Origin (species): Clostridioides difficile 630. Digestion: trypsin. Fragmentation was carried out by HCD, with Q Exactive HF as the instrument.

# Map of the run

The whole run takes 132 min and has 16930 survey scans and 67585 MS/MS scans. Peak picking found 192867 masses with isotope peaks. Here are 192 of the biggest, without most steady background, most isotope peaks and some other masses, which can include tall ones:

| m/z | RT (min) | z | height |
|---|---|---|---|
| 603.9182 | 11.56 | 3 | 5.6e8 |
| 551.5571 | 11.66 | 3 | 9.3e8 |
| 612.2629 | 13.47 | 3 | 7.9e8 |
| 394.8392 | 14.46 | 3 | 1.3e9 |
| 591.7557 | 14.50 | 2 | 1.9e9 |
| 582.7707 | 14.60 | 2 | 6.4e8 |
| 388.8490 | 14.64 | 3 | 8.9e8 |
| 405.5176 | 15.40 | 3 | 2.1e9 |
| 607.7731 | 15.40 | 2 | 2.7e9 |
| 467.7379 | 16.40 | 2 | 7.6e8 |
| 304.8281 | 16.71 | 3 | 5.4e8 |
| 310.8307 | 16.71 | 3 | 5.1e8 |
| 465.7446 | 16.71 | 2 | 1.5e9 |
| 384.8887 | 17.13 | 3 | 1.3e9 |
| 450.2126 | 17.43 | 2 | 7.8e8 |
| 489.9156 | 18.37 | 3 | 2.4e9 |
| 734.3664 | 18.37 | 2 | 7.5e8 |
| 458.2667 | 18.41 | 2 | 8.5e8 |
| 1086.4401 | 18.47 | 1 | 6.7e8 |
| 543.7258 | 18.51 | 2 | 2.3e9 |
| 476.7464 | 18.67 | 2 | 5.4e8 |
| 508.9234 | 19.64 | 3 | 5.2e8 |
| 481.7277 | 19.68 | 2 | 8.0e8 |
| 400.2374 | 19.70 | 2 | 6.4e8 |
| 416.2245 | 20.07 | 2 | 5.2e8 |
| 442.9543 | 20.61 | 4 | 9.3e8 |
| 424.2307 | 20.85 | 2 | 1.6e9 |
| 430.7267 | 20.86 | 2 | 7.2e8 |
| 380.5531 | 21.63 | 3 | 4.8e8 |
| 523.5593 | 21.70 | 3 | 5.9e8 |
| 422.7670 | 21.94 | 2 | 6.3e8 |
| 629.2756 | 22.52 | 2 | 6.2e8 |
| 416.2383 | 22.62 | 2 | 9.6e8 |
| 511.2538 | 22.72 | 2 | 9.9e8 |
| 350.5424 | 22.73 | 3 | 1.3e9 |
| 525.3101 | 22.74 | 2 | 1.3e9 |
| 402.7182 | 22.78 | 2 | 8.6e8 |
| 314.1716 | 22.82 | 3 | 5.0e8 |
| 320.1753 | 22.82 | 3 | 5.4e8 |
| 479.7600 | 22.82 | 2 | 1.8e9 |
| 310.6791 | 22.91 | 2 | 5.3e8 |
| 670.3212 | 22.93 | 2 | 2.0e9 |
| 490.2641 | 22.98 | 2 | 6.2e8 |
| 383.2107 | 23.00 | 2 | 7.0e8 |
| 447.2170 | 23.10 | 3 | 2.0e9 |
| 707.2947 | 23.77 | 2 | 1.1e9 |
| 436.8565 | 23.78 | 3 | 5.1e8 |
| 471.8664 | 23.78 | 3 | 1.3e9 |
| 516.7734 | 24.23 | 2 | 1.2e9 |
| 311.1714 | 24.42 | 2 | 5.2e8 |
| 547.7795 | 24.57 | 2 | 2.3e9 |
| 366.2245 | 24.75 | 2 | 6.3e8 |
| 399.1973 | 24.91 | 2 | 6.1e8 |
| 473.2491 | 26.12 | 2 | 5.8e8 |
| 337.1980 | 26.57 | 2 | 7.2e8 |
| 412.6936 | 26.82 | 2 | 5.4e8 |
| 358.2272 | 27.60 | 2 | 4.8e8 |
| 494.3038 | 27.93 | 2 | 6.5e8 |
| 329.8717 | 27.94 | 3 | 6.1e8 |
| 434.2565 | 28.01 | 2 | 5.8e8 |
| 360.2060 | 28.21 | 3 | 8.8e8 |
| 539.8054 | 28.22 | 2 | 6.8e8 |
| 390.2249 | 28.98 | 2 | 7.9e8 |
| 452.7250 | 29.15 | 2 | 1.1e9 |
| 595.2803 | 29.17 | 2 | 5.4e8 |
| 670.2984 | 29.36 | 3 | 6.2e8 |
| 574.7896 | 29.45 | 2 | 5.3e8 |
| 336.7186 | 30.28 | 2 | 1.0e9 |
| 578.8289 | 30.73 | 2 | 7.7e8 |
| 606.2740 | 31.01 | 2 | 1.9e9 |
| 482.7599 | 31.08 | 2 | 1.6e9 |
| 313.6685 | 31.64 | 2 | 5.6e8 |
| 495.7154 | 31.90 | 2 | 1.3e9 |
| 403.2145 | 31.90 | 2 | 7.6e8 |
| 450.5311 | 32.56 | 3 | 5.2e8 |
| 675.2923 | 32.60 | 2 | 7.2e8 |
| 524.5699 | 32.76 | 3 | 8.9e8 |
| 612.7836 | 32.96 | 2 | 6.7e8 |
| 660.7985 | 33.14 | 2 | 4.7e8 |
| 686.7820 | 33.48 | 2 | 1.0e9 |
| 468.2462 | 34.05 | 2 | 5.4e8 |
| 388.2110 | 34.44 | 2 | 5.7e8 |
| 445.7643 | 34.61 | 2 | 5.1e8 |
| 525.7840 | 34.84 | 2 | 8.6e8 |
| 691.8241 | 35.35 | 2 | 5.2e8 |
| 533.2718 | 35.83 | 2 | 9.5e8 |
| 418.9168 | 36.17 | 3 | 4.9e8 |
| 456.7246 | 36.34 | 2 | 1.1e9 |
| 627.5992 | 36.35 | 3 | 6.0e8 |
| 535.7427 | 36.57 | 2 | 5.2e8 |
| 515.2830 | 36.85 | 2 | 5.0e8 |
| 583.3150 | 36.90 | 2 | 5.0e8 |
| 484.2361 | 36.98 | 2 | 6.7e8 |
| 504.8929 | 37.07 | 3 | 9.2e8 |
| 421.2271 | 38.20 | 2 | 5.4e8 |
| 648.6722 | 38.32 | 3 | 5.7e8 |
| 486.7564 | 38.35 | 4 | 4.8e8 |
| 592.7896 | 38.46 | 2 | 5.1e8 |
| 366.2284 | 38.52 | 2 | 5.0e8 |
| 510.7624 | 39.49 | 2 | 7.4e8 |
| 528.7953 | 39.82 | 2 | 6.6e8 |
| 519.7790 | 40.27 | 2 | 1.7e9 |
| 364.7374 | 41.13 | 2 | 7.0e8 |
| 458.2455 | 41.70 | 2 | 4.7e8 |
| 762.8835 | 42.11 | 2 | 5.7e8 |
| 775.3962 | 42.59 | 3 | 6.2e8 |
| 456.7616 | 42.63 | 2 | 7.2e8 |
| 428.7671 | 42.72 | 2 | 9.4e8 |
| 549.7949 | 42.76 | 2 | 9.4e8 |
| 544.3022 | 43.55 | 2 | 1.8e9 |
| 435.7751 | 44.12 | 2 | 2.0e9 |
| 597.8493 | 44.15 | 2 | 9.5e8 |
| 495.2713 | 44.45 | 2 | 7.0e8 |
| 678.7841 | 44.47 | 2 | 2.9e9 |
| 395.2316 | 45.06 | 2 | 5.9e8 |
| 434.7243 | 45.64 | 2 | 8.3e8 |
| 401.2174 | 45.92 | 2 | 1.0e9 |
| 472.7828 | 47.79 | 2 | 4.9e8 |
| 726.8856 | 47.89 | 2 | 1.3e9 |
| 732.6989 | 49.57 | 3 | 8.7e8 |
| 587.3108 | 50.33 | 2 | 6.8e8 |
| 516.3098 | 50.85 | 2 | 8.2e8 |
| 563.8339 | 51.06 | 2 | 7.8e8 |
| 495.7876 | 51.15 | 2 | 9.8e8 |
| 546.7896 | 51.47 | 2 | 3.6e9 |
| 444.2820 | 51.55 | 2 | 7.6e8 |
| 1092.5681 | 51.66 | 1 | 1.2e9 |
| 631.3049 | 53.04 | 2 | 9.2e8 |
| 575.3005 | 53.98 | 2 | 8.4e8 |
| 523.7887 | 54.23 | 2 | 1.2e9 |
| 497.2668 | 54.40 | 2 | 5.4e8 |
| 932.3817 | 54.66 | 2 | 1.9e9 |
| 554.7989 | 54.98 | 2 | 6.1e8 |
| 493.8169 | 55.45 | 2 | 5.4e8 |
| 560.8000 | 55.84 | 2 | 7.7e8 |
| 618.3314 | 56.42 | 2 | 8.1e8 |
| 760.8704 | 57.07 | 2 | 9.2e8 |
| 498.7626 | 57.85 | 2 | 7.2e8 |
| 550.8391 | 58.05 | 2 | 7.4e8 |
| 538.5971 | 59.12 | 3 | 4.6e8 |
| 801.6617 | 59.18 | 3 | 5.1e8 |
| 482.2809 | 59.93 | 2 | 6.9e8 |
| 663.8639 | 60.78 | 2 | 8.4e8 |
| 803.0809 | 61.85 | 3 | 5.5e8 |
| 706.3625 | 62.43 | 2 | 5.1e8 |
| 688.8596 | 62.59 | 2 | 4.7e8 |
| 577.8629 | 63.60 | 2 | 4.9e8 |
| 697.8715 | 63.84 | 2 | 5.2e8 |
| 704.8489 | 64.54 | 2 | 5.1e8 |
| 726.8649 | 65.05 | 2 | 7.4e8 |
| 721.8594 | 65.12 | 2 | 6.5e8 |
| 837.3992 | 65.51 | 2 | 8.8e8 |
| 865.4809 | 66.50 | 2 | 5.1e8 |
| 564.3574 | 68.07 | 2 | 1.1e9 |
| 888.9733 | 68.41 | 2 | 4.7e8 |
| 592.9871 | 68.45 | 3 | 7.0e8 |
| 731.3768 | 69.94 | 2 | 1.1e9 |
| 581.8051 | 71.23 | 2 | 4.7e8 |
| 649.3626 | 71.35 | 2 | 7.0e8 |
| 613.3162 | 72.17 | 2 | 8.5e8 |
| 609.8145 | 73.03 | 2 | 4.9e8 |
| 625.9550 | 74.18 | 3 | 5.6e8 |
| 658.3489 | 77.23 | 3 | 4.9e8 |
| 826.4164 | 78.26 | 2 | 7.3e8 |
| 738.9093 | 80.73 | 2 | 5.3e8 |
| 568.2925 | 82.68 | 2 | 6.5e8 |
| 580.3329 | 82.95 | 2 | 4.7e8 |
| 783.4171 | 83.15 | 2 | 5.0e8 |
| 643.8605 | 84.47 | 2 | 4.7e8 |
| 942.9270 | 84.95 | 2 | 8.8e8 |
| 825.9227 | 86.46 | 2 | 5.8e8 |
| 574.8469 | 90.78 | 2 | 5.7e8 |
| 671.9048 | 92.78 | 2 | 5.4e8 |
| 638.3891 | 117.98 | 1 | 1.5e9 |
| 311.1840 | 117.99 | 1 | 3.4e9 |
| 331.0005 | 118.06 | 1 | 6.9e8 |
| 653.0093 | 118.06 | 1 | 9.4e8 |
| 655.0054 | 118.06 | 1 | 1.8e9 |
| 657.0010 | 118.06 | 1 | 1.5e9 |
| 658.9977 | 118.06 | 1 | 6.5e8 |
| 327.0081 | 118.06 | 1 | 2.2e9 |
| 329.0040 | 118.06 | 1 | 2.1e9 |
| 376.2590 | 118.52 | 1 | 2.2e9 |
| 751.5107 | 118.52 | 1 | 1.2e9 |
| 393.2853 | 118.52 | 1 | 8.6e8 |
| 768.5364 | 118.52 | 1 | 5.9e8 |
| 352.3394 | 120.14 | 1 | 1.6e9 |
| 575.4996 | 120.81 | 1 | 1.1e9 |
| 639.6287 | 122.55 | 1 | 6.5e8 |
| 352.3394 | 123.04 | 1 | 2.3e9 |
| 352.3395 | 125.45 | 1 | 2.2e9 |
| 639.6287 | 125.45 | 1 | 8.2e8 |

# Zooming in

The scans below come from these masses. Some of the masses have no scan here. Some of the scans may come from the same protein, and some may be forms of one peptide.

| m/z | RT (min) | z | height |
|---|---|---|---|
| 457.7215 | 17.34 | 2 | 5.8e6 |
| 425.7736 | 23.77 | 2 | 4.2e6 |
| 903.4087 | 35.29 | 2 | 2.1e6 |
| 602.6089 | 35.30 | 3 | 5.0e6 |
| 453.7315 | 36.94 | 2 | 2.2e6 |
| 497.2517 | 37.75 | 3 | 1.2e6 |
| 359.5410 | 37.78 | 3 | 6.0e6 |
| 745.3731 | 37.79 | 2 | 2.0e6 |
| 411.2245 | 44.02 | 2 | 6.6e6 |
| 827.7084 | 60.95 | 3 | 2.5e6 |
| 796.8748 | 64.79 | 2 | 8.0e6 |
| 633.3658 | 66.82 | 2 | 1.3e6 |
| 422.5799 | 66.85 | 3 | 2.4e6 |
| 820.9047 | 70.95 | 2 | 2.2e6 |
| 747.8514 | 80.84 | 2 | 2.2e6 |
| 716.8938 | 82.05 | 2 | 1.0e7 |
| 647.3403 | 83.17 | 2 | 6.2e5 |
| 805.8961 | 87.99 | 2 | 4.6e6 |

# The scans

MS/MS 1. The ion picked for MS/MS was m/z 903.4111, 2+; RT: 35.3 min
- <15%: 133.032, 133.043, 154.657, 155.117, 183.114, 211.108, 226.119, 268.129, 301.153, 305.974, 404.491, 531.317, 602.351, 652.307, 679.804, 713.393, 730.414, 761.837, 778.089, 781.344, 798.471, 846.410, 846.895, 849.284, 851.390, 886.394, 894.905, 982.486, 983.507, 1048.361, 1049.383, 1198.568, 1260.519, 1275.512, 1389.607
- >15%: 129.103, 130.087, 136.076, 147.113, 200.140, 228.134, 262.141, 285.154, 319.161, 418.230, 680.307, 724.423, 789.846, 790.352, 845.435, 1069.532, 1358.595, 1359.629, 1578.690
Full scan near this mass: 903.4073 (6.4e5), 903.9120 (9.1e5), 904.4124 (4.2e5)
Proposed peptide: NIGYC[Carbamidomethyl]ESHDQALVGDK (prob. 0.99)
From: 1,4-alpha-glucan branching enzyme (glgB, Q182L3)
Ion assignments:
  129.103 y1-H2O
  130.087 y1-NH3
  133.043 C(cam) immonium
  136.076 Y immonium
  147.113 y1
  200.140 a2
  211.108 b2-NH3
  228.134 b2
  262.141 y2
  268.129 b3-NH3
  285.154 b3
  301.153 y3-H2O
  319.161 y3
  418.230 y4
  531.317 y5
  602.351 y6
  679.804 y12 2+
  713.393 y7-NH3
  730.414 y7
  781.344 y14-NH3 2+
  789.846 y14 2+
  790.352 y14 2+ M+1
  845.435 y8
  894.905 parent-NH3 2+
  982.486 y9
  1069.532 y10
  1198.568 y11
  1275.512 b11
  1358.595 y12
  1578.690 y14

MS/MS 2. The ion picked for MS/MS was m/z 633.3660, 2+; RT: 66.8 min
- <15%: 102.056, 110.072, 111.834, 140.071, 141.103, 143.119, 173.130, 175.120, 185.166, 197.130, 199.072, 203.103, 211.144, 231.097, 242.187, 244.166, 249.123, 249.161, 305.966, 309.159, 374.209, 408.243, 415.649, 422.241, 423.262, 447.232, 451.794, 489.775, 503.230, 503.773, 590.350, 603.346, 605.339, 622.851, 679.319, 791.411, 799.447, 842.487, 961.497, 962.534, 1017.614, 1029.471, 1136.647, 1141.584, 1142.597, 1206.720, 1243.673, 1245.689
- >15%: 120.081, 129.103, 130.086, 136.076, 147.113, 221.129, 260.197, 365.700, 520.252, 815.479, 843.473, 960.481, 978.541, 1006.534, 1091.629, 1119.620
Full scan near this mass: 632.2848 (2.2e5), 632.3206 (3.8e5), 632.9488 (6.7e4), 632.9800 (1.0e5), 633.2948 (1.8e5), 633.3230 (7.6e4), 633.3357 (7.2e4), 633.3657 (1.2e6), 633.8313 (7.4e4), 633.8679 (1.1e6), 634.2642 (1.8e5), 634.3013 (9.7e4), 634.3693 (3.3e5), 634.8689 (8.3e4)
Proposed peptide: TFDRIPLYIK (prob. 0.99)
From: 1,4-alpha-glucan branching enzyme (glgB, Q182L3)
Ion assignments:
  120.081 F immonium
  129.103 y1-H2O
  130.086 y1-NH3
  136.076 Y immonium
  147.113 y1
  211.144 internal-IP
  221.129 a2
  242.187 y2-H2O
  249.123 b2
  260.197 y2
  365.700 b6 2+
  374.209 internal-PLY
  422.241 b7 2+
  423.262 y3
  451.794 y7 2+
  503.230 b4-NH3
  503.773 b8 2+
  520.252 b4
  815.479 a7
  843.473 b7
  978.541 a8
  1006.534 b8
  1017.614 y8
  1091.629 a9
  1119.620 b9

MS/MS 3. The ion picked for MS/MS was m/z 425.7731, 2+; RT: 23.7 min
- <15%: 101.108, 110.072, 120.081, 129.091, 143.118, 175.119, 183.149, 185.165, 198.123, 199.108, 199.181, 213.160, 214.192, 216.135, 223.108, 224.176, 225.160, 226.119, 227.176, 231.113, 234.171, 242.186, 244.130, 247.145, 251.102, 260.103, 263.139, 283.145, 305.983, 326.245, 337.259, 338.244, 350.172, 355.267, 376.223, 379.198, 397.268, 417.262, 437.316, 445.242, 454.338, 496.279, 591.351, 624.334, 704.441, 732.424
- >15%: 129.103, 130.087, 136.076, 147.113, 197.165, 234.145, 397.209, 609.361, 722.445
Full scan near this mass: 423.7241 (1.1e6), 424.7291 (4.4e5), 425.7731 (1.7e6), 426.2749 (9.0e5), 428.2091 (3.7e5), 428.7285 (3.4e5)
Proposed peptide: KILVYSK (prob. 0.99)
From: 1,4-alpha-glucan branching enzyme (glgB, Q182L3)
Ion assignments:
  101.108 a1
  129.103 y1-H2O
  130.087 y1-NH3
  136.076 Y immonium
  147.113 y1
  185.165 internal-LV-CO
  199.181 internal-IL-CO
  213.160 internal-LV
  214.192 a2
  216.135 y2-H2O
  223.108 internal-YS-CO
  224.176 b2-H2O
  225.160 b2-NH3
  227.176 internal-IL
  234.145 y2
  242.186 b2
  251.102 internal-YS
  263.139 internal-VY
  326.245 internal-ILV
  337.259 b3-H2O
  338.244 b3-NH3
  350.172 internal-VYS
  355.267 b3
  376.223 internal-LVY
  379.198 y3-H2O
  397.209 y3
  417.262 parent-NH3 2+
  437.316 b4-NH3
  454.338 b4
  496.279 y4
  591.351 y5-H2O
  609.361 y5
  704.441 b6
  722.445 y6

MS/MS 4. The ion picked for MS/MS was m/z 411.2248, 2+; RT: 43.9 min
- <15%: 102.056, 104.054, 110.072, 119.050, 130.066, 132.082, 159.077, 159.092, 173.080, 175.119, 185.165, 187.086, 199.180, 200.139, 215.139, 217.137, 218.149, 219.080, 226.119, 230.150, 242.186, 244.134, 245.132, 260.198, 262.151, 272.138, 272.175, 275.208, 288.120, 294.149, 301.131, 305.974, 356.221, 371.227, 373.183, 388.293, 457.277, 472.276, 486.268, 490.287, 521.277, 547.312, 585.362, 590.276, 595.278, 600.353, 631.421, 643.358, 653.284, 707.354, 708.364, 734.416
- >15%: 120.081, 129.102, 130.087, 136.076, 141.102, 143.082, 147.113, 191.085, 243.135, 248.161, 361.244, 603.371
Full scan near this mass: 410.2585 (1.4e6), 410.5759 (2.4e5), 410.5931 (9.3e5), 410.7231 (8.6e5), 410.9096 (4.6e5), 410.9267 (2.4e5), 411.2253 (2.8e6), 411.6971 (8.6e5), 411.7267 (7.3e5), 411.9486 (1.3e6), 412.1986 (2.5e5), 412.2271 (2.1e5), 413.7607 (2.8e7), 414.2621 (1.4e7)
Proposed peptide: SMLELTK (prob. 0.98)
From: 1,4-alpha-glucan branching enzyme (glgB, Q182L3)
Ion assignments:
  102.056 E immonium
  104.054 M immonium
  129.102 y1-H2O
  130.087 y1-NH3
  147.113 y1
  191.085 a2
  219.080 b2
  230.150 y2-H2O
  248.161 y2
  356.221 internal-LEL
  361.244 y3
  472.276 y4-H2O
  490.287 y4
  585.362 y5-H2O
  603.371 y5
  734.416 y6

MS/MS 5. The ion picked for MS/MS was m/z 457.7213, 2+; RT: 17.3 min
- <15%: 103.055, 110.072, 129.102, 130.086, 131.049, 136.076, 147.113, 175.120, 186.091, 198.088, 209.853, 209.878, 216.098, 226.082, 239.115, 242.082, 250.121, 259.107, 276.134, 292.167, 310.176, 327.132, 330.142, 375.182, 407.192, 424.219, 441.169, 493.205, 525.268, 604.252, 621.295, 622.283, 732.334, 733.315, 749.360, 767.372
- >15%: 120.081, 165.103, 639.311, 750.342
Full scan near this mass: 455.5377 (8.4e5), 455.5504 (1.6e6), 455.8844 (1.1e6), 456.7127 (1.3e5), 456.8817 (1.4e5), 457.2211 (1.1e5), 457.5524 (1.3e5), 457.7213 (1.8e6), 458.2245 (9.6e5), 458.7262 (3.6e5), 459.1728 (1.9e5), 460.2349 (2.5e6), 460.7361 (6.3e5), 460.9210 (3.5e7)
Proposed peptide: FQNTNYK (prob. 0.99)
From: 1,4-alpha-glucan branching enzyme (glgB, Q182L3)
Ion assignments:
  120.081 F immonium
  129.102 y1-H2O
  130.086 y1-NH3
  136.076 Y immonium
  147.113 y1
  198.088 internal-NT-H2O
  216.098 internal-NT
  259.107 b2-NH3
  276.134 b2
  292.167 y2-H2O
  310.176 y2
  330.142 internal-NTN
  375.182 y6-H2O 2+
  407.192 y3-NH3
  424.219 y3
  493.205 internal-NTNY
  525.268 y4
  621.295 y5-H2O
  622.283 y5-NH3
  639.311 y5
  749.360 y6-H2O
  750.342 y6-NH3
  767.372 y6

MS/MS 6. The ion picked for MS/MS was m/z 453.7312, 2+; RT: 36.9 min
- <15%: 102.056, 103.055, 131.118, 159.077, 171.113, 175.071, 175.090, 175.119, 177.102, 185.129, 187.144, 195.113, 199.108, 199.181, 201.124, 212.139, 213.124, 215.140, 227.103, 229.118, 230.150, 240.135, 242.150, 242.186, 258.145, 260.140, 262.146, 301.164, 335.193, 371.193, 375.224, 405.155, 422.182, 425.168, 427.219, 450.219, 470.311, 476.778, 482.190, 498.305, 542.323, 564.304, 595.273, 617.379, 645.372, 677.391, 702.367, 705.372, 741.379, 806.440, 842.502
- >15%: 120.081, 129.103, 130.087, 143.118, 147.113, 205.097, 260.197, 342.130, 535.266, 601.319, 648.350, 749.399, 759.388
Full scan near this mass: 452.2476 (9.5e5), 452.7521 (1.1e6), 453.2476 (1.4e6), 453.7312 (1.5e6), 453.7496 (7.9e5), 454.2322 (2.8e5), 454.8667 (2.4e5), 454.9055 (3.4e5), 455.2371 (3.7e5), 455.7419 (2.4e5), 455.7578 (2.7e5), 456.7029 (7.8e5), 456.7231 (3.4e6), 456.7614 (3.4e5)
Proposed peptide: FGTPEDLK (prob. 0.99)
From: 1,4-alpha-glucan branching enzyme (glgB, Q182L3)
Ion assignments:
  102.056 E immonium
  120.081 F immonium
  129.103 y1-H2O
  130.087 y1-NH3
  147.113 y1
  177.102 a2
  205.097 b2
  242.186 y2-H2O
  260.197 y2
  301.164 y5 2+
  342.130 internal-PED
  371.193 y7-H2O 2+
  375.224 y3
  601.319 y5
  702.367 y6
  741.379 y7-H2O
  759.388 y7

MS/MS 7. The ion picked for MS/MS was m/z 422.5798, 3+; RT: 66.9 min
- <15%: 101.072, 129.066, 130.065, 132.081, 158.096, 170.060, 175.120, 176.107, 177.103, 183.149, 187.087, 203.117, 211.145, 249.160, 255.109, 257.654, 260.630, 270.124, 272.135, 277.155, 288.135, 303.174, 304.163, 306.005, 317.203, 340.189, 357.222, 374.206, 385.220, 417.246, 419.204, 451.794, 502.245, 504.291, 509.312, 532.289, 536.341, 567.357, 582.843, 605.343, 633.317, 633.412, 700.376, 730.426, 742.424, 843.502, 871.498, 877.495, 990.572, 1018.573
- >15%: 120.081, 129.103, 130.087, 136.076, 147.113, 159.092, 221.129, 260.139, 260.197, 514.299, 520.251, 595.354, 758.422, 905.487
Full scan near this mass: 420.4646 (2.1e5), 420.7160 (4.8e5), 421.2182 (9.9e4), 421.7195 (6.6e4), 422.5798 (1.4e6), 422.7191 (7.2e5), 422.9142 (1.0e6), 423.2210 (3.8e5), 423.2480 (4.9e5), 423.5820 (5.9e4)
The same neutral mass as scan 2, in a different charge state and at about the same time. Shared peaks include scan 2's b4, y1, y2 and y7 2+.
Proposed peptide: TFDRIPLYIK (prob. 0.99)
From: 1,4-alpha-glucan branching enzyme (glgB, Q182L3)
Ion assignments:
  120.081 F immonium
  129.103 y1-H2O
  130.087 y1-NH3
  136.076 Y immonium
  147.113 y1
  221.129 a2
  260.197 y2
  260.630 b4 2+
  317.203 y5 2+
  374.206 internal-PLY
  385.220 internal-DRI
  419.204 internal-FDR
  451.794 y7 2+
  502.245 b4-H2O
  509.312 y8 2+
  520.251 b4
  532.289 internal-FDRI
  536.341 y4
  582.843 y9 2+

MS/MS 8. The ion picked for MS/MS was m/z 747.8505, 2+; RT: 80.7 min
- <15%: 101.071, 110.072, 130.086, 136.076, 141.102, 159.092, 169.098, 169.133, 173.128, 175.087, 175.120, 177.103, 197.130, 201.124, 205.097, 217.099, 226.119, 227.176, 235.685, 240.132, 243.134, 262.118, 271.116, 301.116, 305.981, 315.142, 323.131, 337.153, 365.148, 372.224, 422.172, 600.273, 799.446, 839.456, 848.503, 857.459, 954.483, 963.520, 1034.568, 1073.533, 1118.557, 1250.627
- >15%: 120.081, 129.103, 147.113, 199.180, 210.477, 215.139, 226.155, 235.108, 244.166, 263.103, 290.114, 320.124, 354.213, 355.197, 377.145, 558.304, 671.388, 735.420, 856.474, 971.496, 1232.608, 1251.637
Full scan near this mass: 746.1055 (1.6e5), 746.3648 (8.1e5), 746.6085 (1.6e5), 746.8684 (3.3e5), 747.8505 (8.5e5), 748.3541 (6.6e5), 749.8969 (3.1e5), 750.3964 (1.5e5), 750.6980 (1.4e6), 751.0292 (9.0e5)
Proposed peptide: DFGGFN[Deamidated]GQIWQPK (prob. 0.95)
From: 1,4-alpha-glucan branching enzyme (glgB, Q182L3)
Ion assignments:
  101.071 Q immonium
  120.081 F immonium
  129.103 y1-H2O
  130.086 y1-NH3
  147.113 y1
  159.092 W immonium
  177.103 internal-FG-CO
  205.097 internal-FG
  226.119 internal-QP
  226.155 y2-H2O
  235.108 a2
  244.166 y2
  262.118 internal-FGG
  263.103 b2
  301.116 internal-N[Deamidated]GQ
  320.124 b3
  354.213 y3-H2O
  355.197 y3-NH3
  372.224 y3
  377.145 b4
  558.304 y4
  671.388 y5
  799.446 y6
  856.474 y7
  971.496 y8
  1118.557 y9
  1232.608 y11

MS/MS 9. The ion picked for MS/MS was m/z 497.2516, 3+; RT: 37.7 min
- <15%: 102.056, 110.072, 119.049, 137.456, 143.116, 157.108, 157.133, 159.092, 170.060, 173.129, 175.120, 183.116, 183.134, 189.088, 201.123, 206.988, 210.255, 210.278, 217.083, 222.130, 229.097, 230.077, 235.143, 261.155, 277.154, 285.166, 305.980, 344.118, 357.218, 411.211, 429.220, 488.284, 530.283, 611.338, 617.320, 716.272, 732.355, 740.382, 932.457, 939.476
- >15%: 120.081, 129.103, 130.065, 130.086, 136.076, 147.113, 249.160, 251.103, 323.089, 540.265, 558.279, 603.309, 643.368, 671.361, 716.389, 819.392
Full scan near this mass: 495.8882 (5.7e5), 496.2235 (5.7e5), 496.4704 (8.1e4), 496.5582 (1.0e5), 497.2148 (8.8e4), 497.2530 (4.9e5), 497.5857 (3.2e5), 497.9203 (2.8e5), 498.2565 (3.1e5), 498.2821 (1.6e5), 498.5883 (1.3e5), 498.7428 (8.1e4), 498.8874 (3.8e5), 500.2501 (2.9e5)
Proposed peptide: RQWSLSEDNNLK (prob. 0.99)
From: 1,4-alpha-glucan branching enzyme (glgB, Q182L3)
Ion assignments:
  102.056 E immonium
  129.103 y1-H2O
  130.086 y1-NH3
  147.113 y1
  159.092 W immonium
  285.166 b2
  344.118 internal-DNN
  357.218 y3-NH3
  488.284 y4
  530.283 a4
  540.265 b4-H2O
  558.279 b4
  603.309 y5
  643.368 a5
  671.361 b5
  732.355 y6
  740.382 b6-H2O
  819.392 y7
  932.457 y8

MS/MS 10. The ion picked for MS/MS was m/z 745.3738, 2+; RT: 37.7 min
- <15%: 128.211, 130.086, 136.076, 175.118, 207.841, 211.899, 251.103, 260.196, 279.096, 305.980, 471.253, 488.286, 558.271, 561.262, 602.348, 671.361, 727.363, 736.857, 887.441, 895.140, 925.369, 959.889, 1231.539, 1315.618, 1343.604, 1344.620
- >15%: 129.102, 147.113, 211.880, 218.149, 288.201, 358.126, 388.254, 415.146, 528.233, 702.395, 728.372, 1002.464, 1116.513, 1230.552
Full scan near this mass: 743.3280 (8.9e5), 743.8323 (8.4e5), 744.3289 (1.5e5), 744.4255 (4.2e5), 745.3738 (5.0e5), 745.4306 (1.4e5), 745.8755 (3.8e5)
Same neutral mass as scan 9, in a different charge state and at about the same time. Shared peaks include scan 9's b4, b5, y1 and y4.
Proposed peptide: RQWSLSEDNNLK (prob. 0.99)
From: 1,4-alpha-glucan branching enzyme (glgB, Q182L3)
Ion assignments:
  129.102 y1-H2O
  130.086 y1-NH3
  147.113 y1
  260.196 y2
  471.253 b3
  488.286 y4
  558.271 b4
  671.361 b5
  736.857 parent-NH3 2+
  887.441 b7
  1002.464 b8
  1116.513 b9
  1230.552 b10
  1315.618 y11-H2O

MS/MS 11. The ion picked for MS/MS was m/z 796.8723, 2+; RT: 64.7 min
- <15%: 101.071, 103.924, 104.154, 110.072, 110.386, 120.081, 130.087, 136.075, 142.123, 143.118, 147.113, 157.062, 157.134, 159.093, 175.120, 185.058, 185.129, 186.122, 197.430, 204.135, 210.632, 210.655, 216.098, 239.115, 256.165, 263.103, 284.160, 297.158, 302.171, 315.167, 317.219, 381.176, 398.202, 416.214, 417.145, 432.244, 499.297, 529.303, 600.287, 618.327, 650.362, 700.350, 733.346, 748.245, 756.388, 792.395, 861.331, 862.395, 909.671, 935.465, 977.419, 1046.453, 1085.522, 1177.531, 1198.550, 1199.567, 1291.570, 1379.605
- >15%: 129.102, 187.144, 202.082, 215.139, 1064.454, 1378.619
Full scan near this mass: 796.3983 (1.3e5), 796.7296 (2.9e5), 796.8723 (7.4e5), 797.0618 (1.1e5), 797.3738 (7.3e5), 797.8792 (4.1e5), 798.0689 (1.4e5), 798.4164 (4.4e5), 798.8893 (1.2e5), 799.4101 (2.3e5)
Proposed peptide: TISNLSDEDWDLGK (prob. 0.99)
From: 1,4-alpha-glucan branching enzyme (glgB, Q182L3)
Ion assignments:
  129.102 y1-H2O
  130.087 y1-NH3
  147.113 y1
  159.093 W immonium
  186.122 y2-H2O
  187.144 a2
  202.082 internal-SN
  204.135 y2
  215.139 b2
  284.160 b3-H2O
  297.158 internal-ISN-H2O
  302.171 b3
  315.167 internal-ISN
  317.219 y3
  398.202 b4-H2O
  416.214 b4
  432.244 y4
  529.303 b5
  618.327 y5
  733.346 y6
  862.395 y7
  977.419 y8
  1046.453 y9-H2O
  1064.454 y9
  1177.531 y10
  1291.570 y11
  1378.619 y12

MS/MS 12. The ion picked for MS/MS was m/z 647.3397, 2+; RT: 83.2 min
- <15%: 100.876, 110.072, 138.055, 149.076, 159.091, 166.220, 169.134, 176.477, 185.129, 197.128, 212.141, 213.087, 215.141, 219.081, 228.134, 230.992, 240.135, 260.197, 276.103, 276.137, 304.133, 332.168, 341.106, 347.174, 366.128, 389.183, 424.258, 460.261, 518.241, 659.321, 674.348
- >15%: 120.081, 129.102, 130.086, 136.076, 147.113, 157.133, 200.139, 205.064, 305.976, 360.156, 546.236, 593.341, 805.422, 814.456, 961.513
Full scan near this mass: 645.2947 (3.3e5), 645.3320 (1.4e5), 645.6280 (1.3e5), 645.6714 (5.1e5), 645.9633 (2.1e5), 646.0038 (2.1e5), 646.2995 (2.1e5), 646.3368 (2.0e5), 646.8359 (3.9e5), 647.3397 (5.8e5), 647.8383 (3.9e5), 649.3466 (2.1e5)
Proposed peptide: LAM[Oxidation]GVPDFWIK at M+1 (prob. 0.95)
From: 1,4-alpha-glucan branching enzyme (glgB, Q182L3)
Ion assignments:
  120.081 F immonium
  129.102 y1-H2O
  130.086 y1-NH3
  147.113 y1
  157.133 a2
  159.091 W immonium
  185.129 b2
  260.197 y2
  276.103 internal-AM[Oxidation]G
  304.133 internal-M[Oxidation]GV
  332.168 b3
  360.156 internal-PDF
  389.183 b4
  424.258 b5-CH4SO
  546.236 internal-PDFW
  593.341 y4
  659.321 internal-PDFWI
  805.422 y6
  961.513 y8

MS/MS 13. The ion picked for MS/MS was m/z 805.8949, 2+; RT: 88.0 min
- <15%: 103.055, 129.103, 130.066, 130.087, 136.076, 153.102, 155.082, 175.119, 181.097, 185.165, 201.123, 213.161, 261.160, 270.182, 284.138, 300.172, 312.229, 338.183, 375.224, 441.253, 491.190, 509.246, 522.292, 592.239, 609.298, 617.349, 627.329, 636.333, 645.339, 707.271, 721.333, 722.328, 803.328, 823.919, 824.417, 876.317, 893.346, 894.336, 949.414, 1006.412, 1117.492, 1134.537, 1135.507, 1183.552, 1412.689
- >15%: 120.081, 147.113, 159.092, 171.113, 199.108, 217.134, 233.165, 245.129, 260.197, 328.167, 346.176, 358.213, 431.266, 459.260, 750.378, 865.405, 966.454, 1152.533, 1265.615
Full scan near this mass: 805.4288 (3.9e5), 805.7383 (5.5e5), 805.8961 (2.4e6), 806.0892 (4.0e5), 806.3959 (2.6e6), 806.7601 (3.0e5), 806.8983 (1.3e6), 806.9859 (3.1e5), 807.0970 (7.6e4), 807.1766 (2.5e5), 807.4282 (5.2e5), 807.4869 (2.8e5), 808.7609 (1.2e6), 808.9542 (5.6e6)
Proposed peptide: TPFIWTDNNFDLK (prob. 0.99)
From: 1,4-alpha-glucan branching enzyme (glgB, Q182L3)
Ion assignments:
  120.081 F immonium
  129.103 y1-H2O
  130.087 y1-NH3
  147.113 y1
  159.092 W immonium
  171.113 a2
  181.097 b2-H2O
  199.108 b2
  217.134 internal-PF-CO
  233.165 internal-FI-CO
  245.129 internal-PF
  260.197 y2
  261.160 internal-FI
  300.172 internal-IW
  328.167 b3-H2O
  346.176 b3
  358.213 internal-PFI
  375.224 y3
  431.266 a4
  441.253 b4-H2O
  459.260 b4
  491.190 internal-DNNF
  522.292 y4
  617.349 a5
  627.329 b5-H2O
  636.333 y5
  645.339 b5
  750.378 y6
  865.405 y7
  966.454 y8
  1135.507 y9-NH3
  1152.533 y9
  1265.615 y10
  1412.689 y11

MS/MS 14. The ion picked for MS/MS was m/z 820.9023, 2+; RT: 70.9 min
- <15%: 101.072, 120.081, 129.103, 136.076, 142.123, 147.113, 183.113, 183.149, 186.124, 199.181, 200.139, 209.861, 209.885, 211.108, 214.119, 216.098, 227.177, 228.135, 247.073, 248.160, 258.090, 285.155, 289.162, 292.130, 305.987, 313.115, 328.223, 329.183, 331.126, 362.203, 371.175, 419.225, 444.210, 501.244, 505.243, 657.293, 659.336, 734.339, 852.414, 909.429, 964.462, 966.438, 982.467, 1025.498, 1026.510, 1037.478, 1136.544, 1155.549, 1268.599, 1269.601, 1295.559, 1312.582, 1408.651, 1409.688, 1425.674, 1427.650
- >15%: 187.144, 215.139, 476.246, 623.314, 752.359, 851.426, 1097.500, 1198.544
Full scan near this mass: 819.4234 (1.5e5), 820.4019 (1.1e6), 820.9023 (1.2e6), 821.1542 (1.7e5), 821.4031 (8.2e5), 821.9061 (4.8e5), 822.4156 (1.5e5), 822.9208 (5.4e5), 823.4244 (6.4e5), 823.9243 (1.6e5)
Proposed peptide: TILNTDMVEFGGNTK at M+1 (prob. 0.99)
From: 1,4-alpha-glucan branching enzyme (glgB, Q182L3)
Ion assignments:
  120.081 F immonium
  129.103 y1-H2O
  147.113 y1
  187.144 a2
  199.181 internal-IL-CO
  200.139 internal-LN-CO
  215.139 b2
  216.098 internal-NT
  227.177 internal-IL
  228.135 internal-LN
  247.073 internal-DM
  248.160 y2
  313.115 internal-NTD-H2O
  328.223 b3
  329.183 internal-LNT
  331.126 internal-NTD
  362.203 y3
  419.225 y4
  444.210 internal-LNTD
  476.246 y5
  623.314 y6
  734.339 y7-H2O
  752.359 y7
  851.426 y8
  964.462 y9-H2O
  982.467 y9
  1097.500 y10
  1198.544 y11
  1295.559 y12-NH3
  1312.582 y12
  1408.651 y13-NH3
  1425.674 y13

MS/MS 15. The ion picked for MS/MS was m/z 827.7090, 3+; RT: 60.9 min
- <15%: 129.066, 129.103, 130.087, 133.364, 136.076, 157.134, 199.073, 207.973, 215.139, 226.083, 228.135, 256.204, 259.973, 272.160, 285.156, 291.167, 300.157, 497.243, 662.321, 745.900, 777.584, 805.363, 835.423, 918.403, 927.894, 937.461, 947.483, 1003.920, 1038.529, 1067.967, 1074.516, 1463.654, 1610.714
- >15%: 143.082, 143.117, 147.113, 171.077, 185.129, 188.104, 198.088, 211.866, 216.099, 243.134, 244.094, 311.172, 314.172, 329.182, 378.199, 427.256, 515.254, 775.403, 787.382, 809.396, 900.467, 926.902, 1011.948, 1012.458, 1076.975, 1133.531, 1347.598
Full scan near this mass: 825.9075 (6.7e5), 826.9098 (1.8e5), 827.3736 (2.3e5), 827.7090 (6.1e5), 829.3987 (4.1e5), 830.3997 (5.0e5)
Proposed peptide: NTLEGINEFDGSEHQFFHSGSK at M+1 (prob. 0.98)
From: 1,4-alpha-glucan branching enzyme (glgB, Q182L3)
Ion assignments:
  129.103 y1-H2O
  130.087 y1-NH3
  147.113 y1
  188.104 a2
  198.088 b2-H2O
  199.073 b2-NH3
  215.139 internal-TL
  216.099 b2
  226.083 internal-NE-H2O
  228.135 internal-IN
  243.134 internal-LE
  244.094 internal-NE
  285.156 internal-GIN
  291.167 y3
  300.157 internal-LEG
  311.172 b3-H2O
  329.182 b3
  378.199 y4
  497.243 b5-H2O
  515.254 b5
  662.321 y6
  805.363 y14 2+
  809.396 y7
  926.902 y16 2+
  937.461 y8
  1011.948 y18 2+
  1012.458 y18 2+ M+1
  1067.967 y19-NH3 2+
  1074.516 y9
  1133.531 b10
  1347.598 y12

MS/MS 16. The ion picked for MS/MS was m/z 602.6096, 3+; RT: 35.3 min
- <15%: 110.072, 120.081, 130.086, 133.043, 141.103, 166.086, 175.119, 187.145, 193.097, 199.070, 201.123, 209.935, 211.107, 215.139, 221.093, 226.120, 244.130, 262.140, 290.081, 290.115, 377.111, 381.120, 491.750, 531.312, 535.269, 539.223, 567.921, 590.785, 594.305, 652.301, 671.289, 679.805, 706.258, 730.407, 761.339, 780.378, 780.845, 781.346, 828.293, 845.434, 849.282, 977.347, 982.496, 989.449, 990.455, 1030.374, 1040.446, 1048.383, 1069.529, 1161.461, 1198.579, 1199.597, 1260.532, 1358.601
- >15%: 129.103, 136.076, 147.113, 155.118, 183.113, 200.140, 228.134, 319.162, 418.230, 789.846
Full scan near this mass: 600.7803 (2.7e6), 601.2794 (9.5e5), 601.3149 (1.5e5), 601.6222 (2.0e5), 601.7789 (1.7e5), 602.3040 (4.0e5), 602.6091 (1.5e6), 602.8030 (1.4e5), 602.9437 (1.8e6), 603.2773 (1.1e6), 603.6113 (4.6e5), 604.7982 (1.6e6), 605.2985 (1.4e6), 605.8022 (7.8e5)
The same neutral mass as scan 1, at another charge and at about the same time. The peaks in common include that scan's y7, y8, y9, y10, y11, y12, y12 2+ and y14 2+.
Proposed peptide: NIGYC[Carbamidomethyl]ESHDQALVGDK (prob. 0.99)
From: 1,4-alpha-glucan branching enzyme (glgB, Q182L3)
Ion assignments:
  110.072 H immonium
  129.103 y1-H2O
  130.086 y1-NH3
  133.043 C(cam) immonium
  136.076 Y immonium
  147.113 y1
  193.097 internal-GY-CO
  200.140 a2
  211.107 b2-NH3
  221.093 internal-GY
  228.134 b2
  244.130 y2-H2O
  262.140 y2
  290.081 internal-C[Carbamidomethyl]E
  319.162 y3
  377.111 internal-C[Carbamidomethyl]ES
  381.120 internal-GYC[Carbamidomethyl]
  418.230 y4
  491.750 y9 2+
  531.312 y5
  535.269 y10 2+
  590.785 y11-H2O 2+
  671.289 y12-NH3 2+
  679.805 y12 2+
  730.407 y7
  761.339 y13 2+
  780.845 y14-H2O 2+
  789.846 y14 2+
  845.434 y8
  982.496 y9
  1069.529 y10
  1198.579 y11
  1358.601 y12

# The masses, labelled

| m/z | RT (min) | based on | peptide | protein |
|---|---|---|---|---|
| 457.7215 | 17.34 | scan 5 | FQNTNYK | glgB |
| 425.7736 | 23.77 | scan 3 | KILVYSK | glgB |
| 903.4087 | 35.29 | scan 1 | NIGYC[Carbamidomethyl]ESHDQALVGDK | glgB |
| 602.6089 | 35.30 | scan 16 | NIGYC[Carbamidomethyl]ESHDQALVGDK | glgB |
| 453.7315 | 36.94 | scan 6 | FGTPEDLK | glgB |
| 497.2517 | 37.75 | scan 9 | RQWSLSEDNNLK | glgB |
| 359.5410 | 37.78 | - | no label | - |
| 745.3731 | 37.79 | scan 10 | RQWSLSEDNNLK | glgB |
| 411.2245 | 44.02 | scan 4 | SMLELTK | glgB |
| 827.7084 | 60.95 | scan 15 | NTLEGINEFDGSEHQFFHSGSK at M+1 | glgB |
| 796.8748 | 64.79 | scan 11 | TISNLSDEDWDLGK | glgB |
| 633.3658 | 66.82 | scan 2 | TFDRIPLYIK | glgB |
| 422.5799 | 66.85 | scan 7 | TFDRIPLYIK | glgB |
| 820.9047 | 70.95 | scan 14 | TILNTDMVEFGGNTK at M+1 | glgB |
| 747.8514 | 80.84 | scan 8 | DFGGFN[Deamidated]GQIWQPK | glgB |
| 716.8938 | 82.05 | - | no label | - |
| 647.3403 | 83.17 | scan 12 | LAM[Oxidation]GVPDFWIK at M+1 | glgB |
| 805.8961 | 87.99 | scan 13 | TPFIWTDNNFDLK | glgB |

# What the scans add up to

- Scans 1, 2, 3, 4, 5, 6, 7, 8, 9, 10, 11, 12, 13, 14, 15 and 16: 13 peptides of 1,4-alpha-glucan branching enzyme (glgB, Q182L3). These scans cover residues 125-134, 140-165, 236-243, 268-289, 407-431, 445-460, 536-547, 557-563, 583-589 and 611-632 of its 667 residues.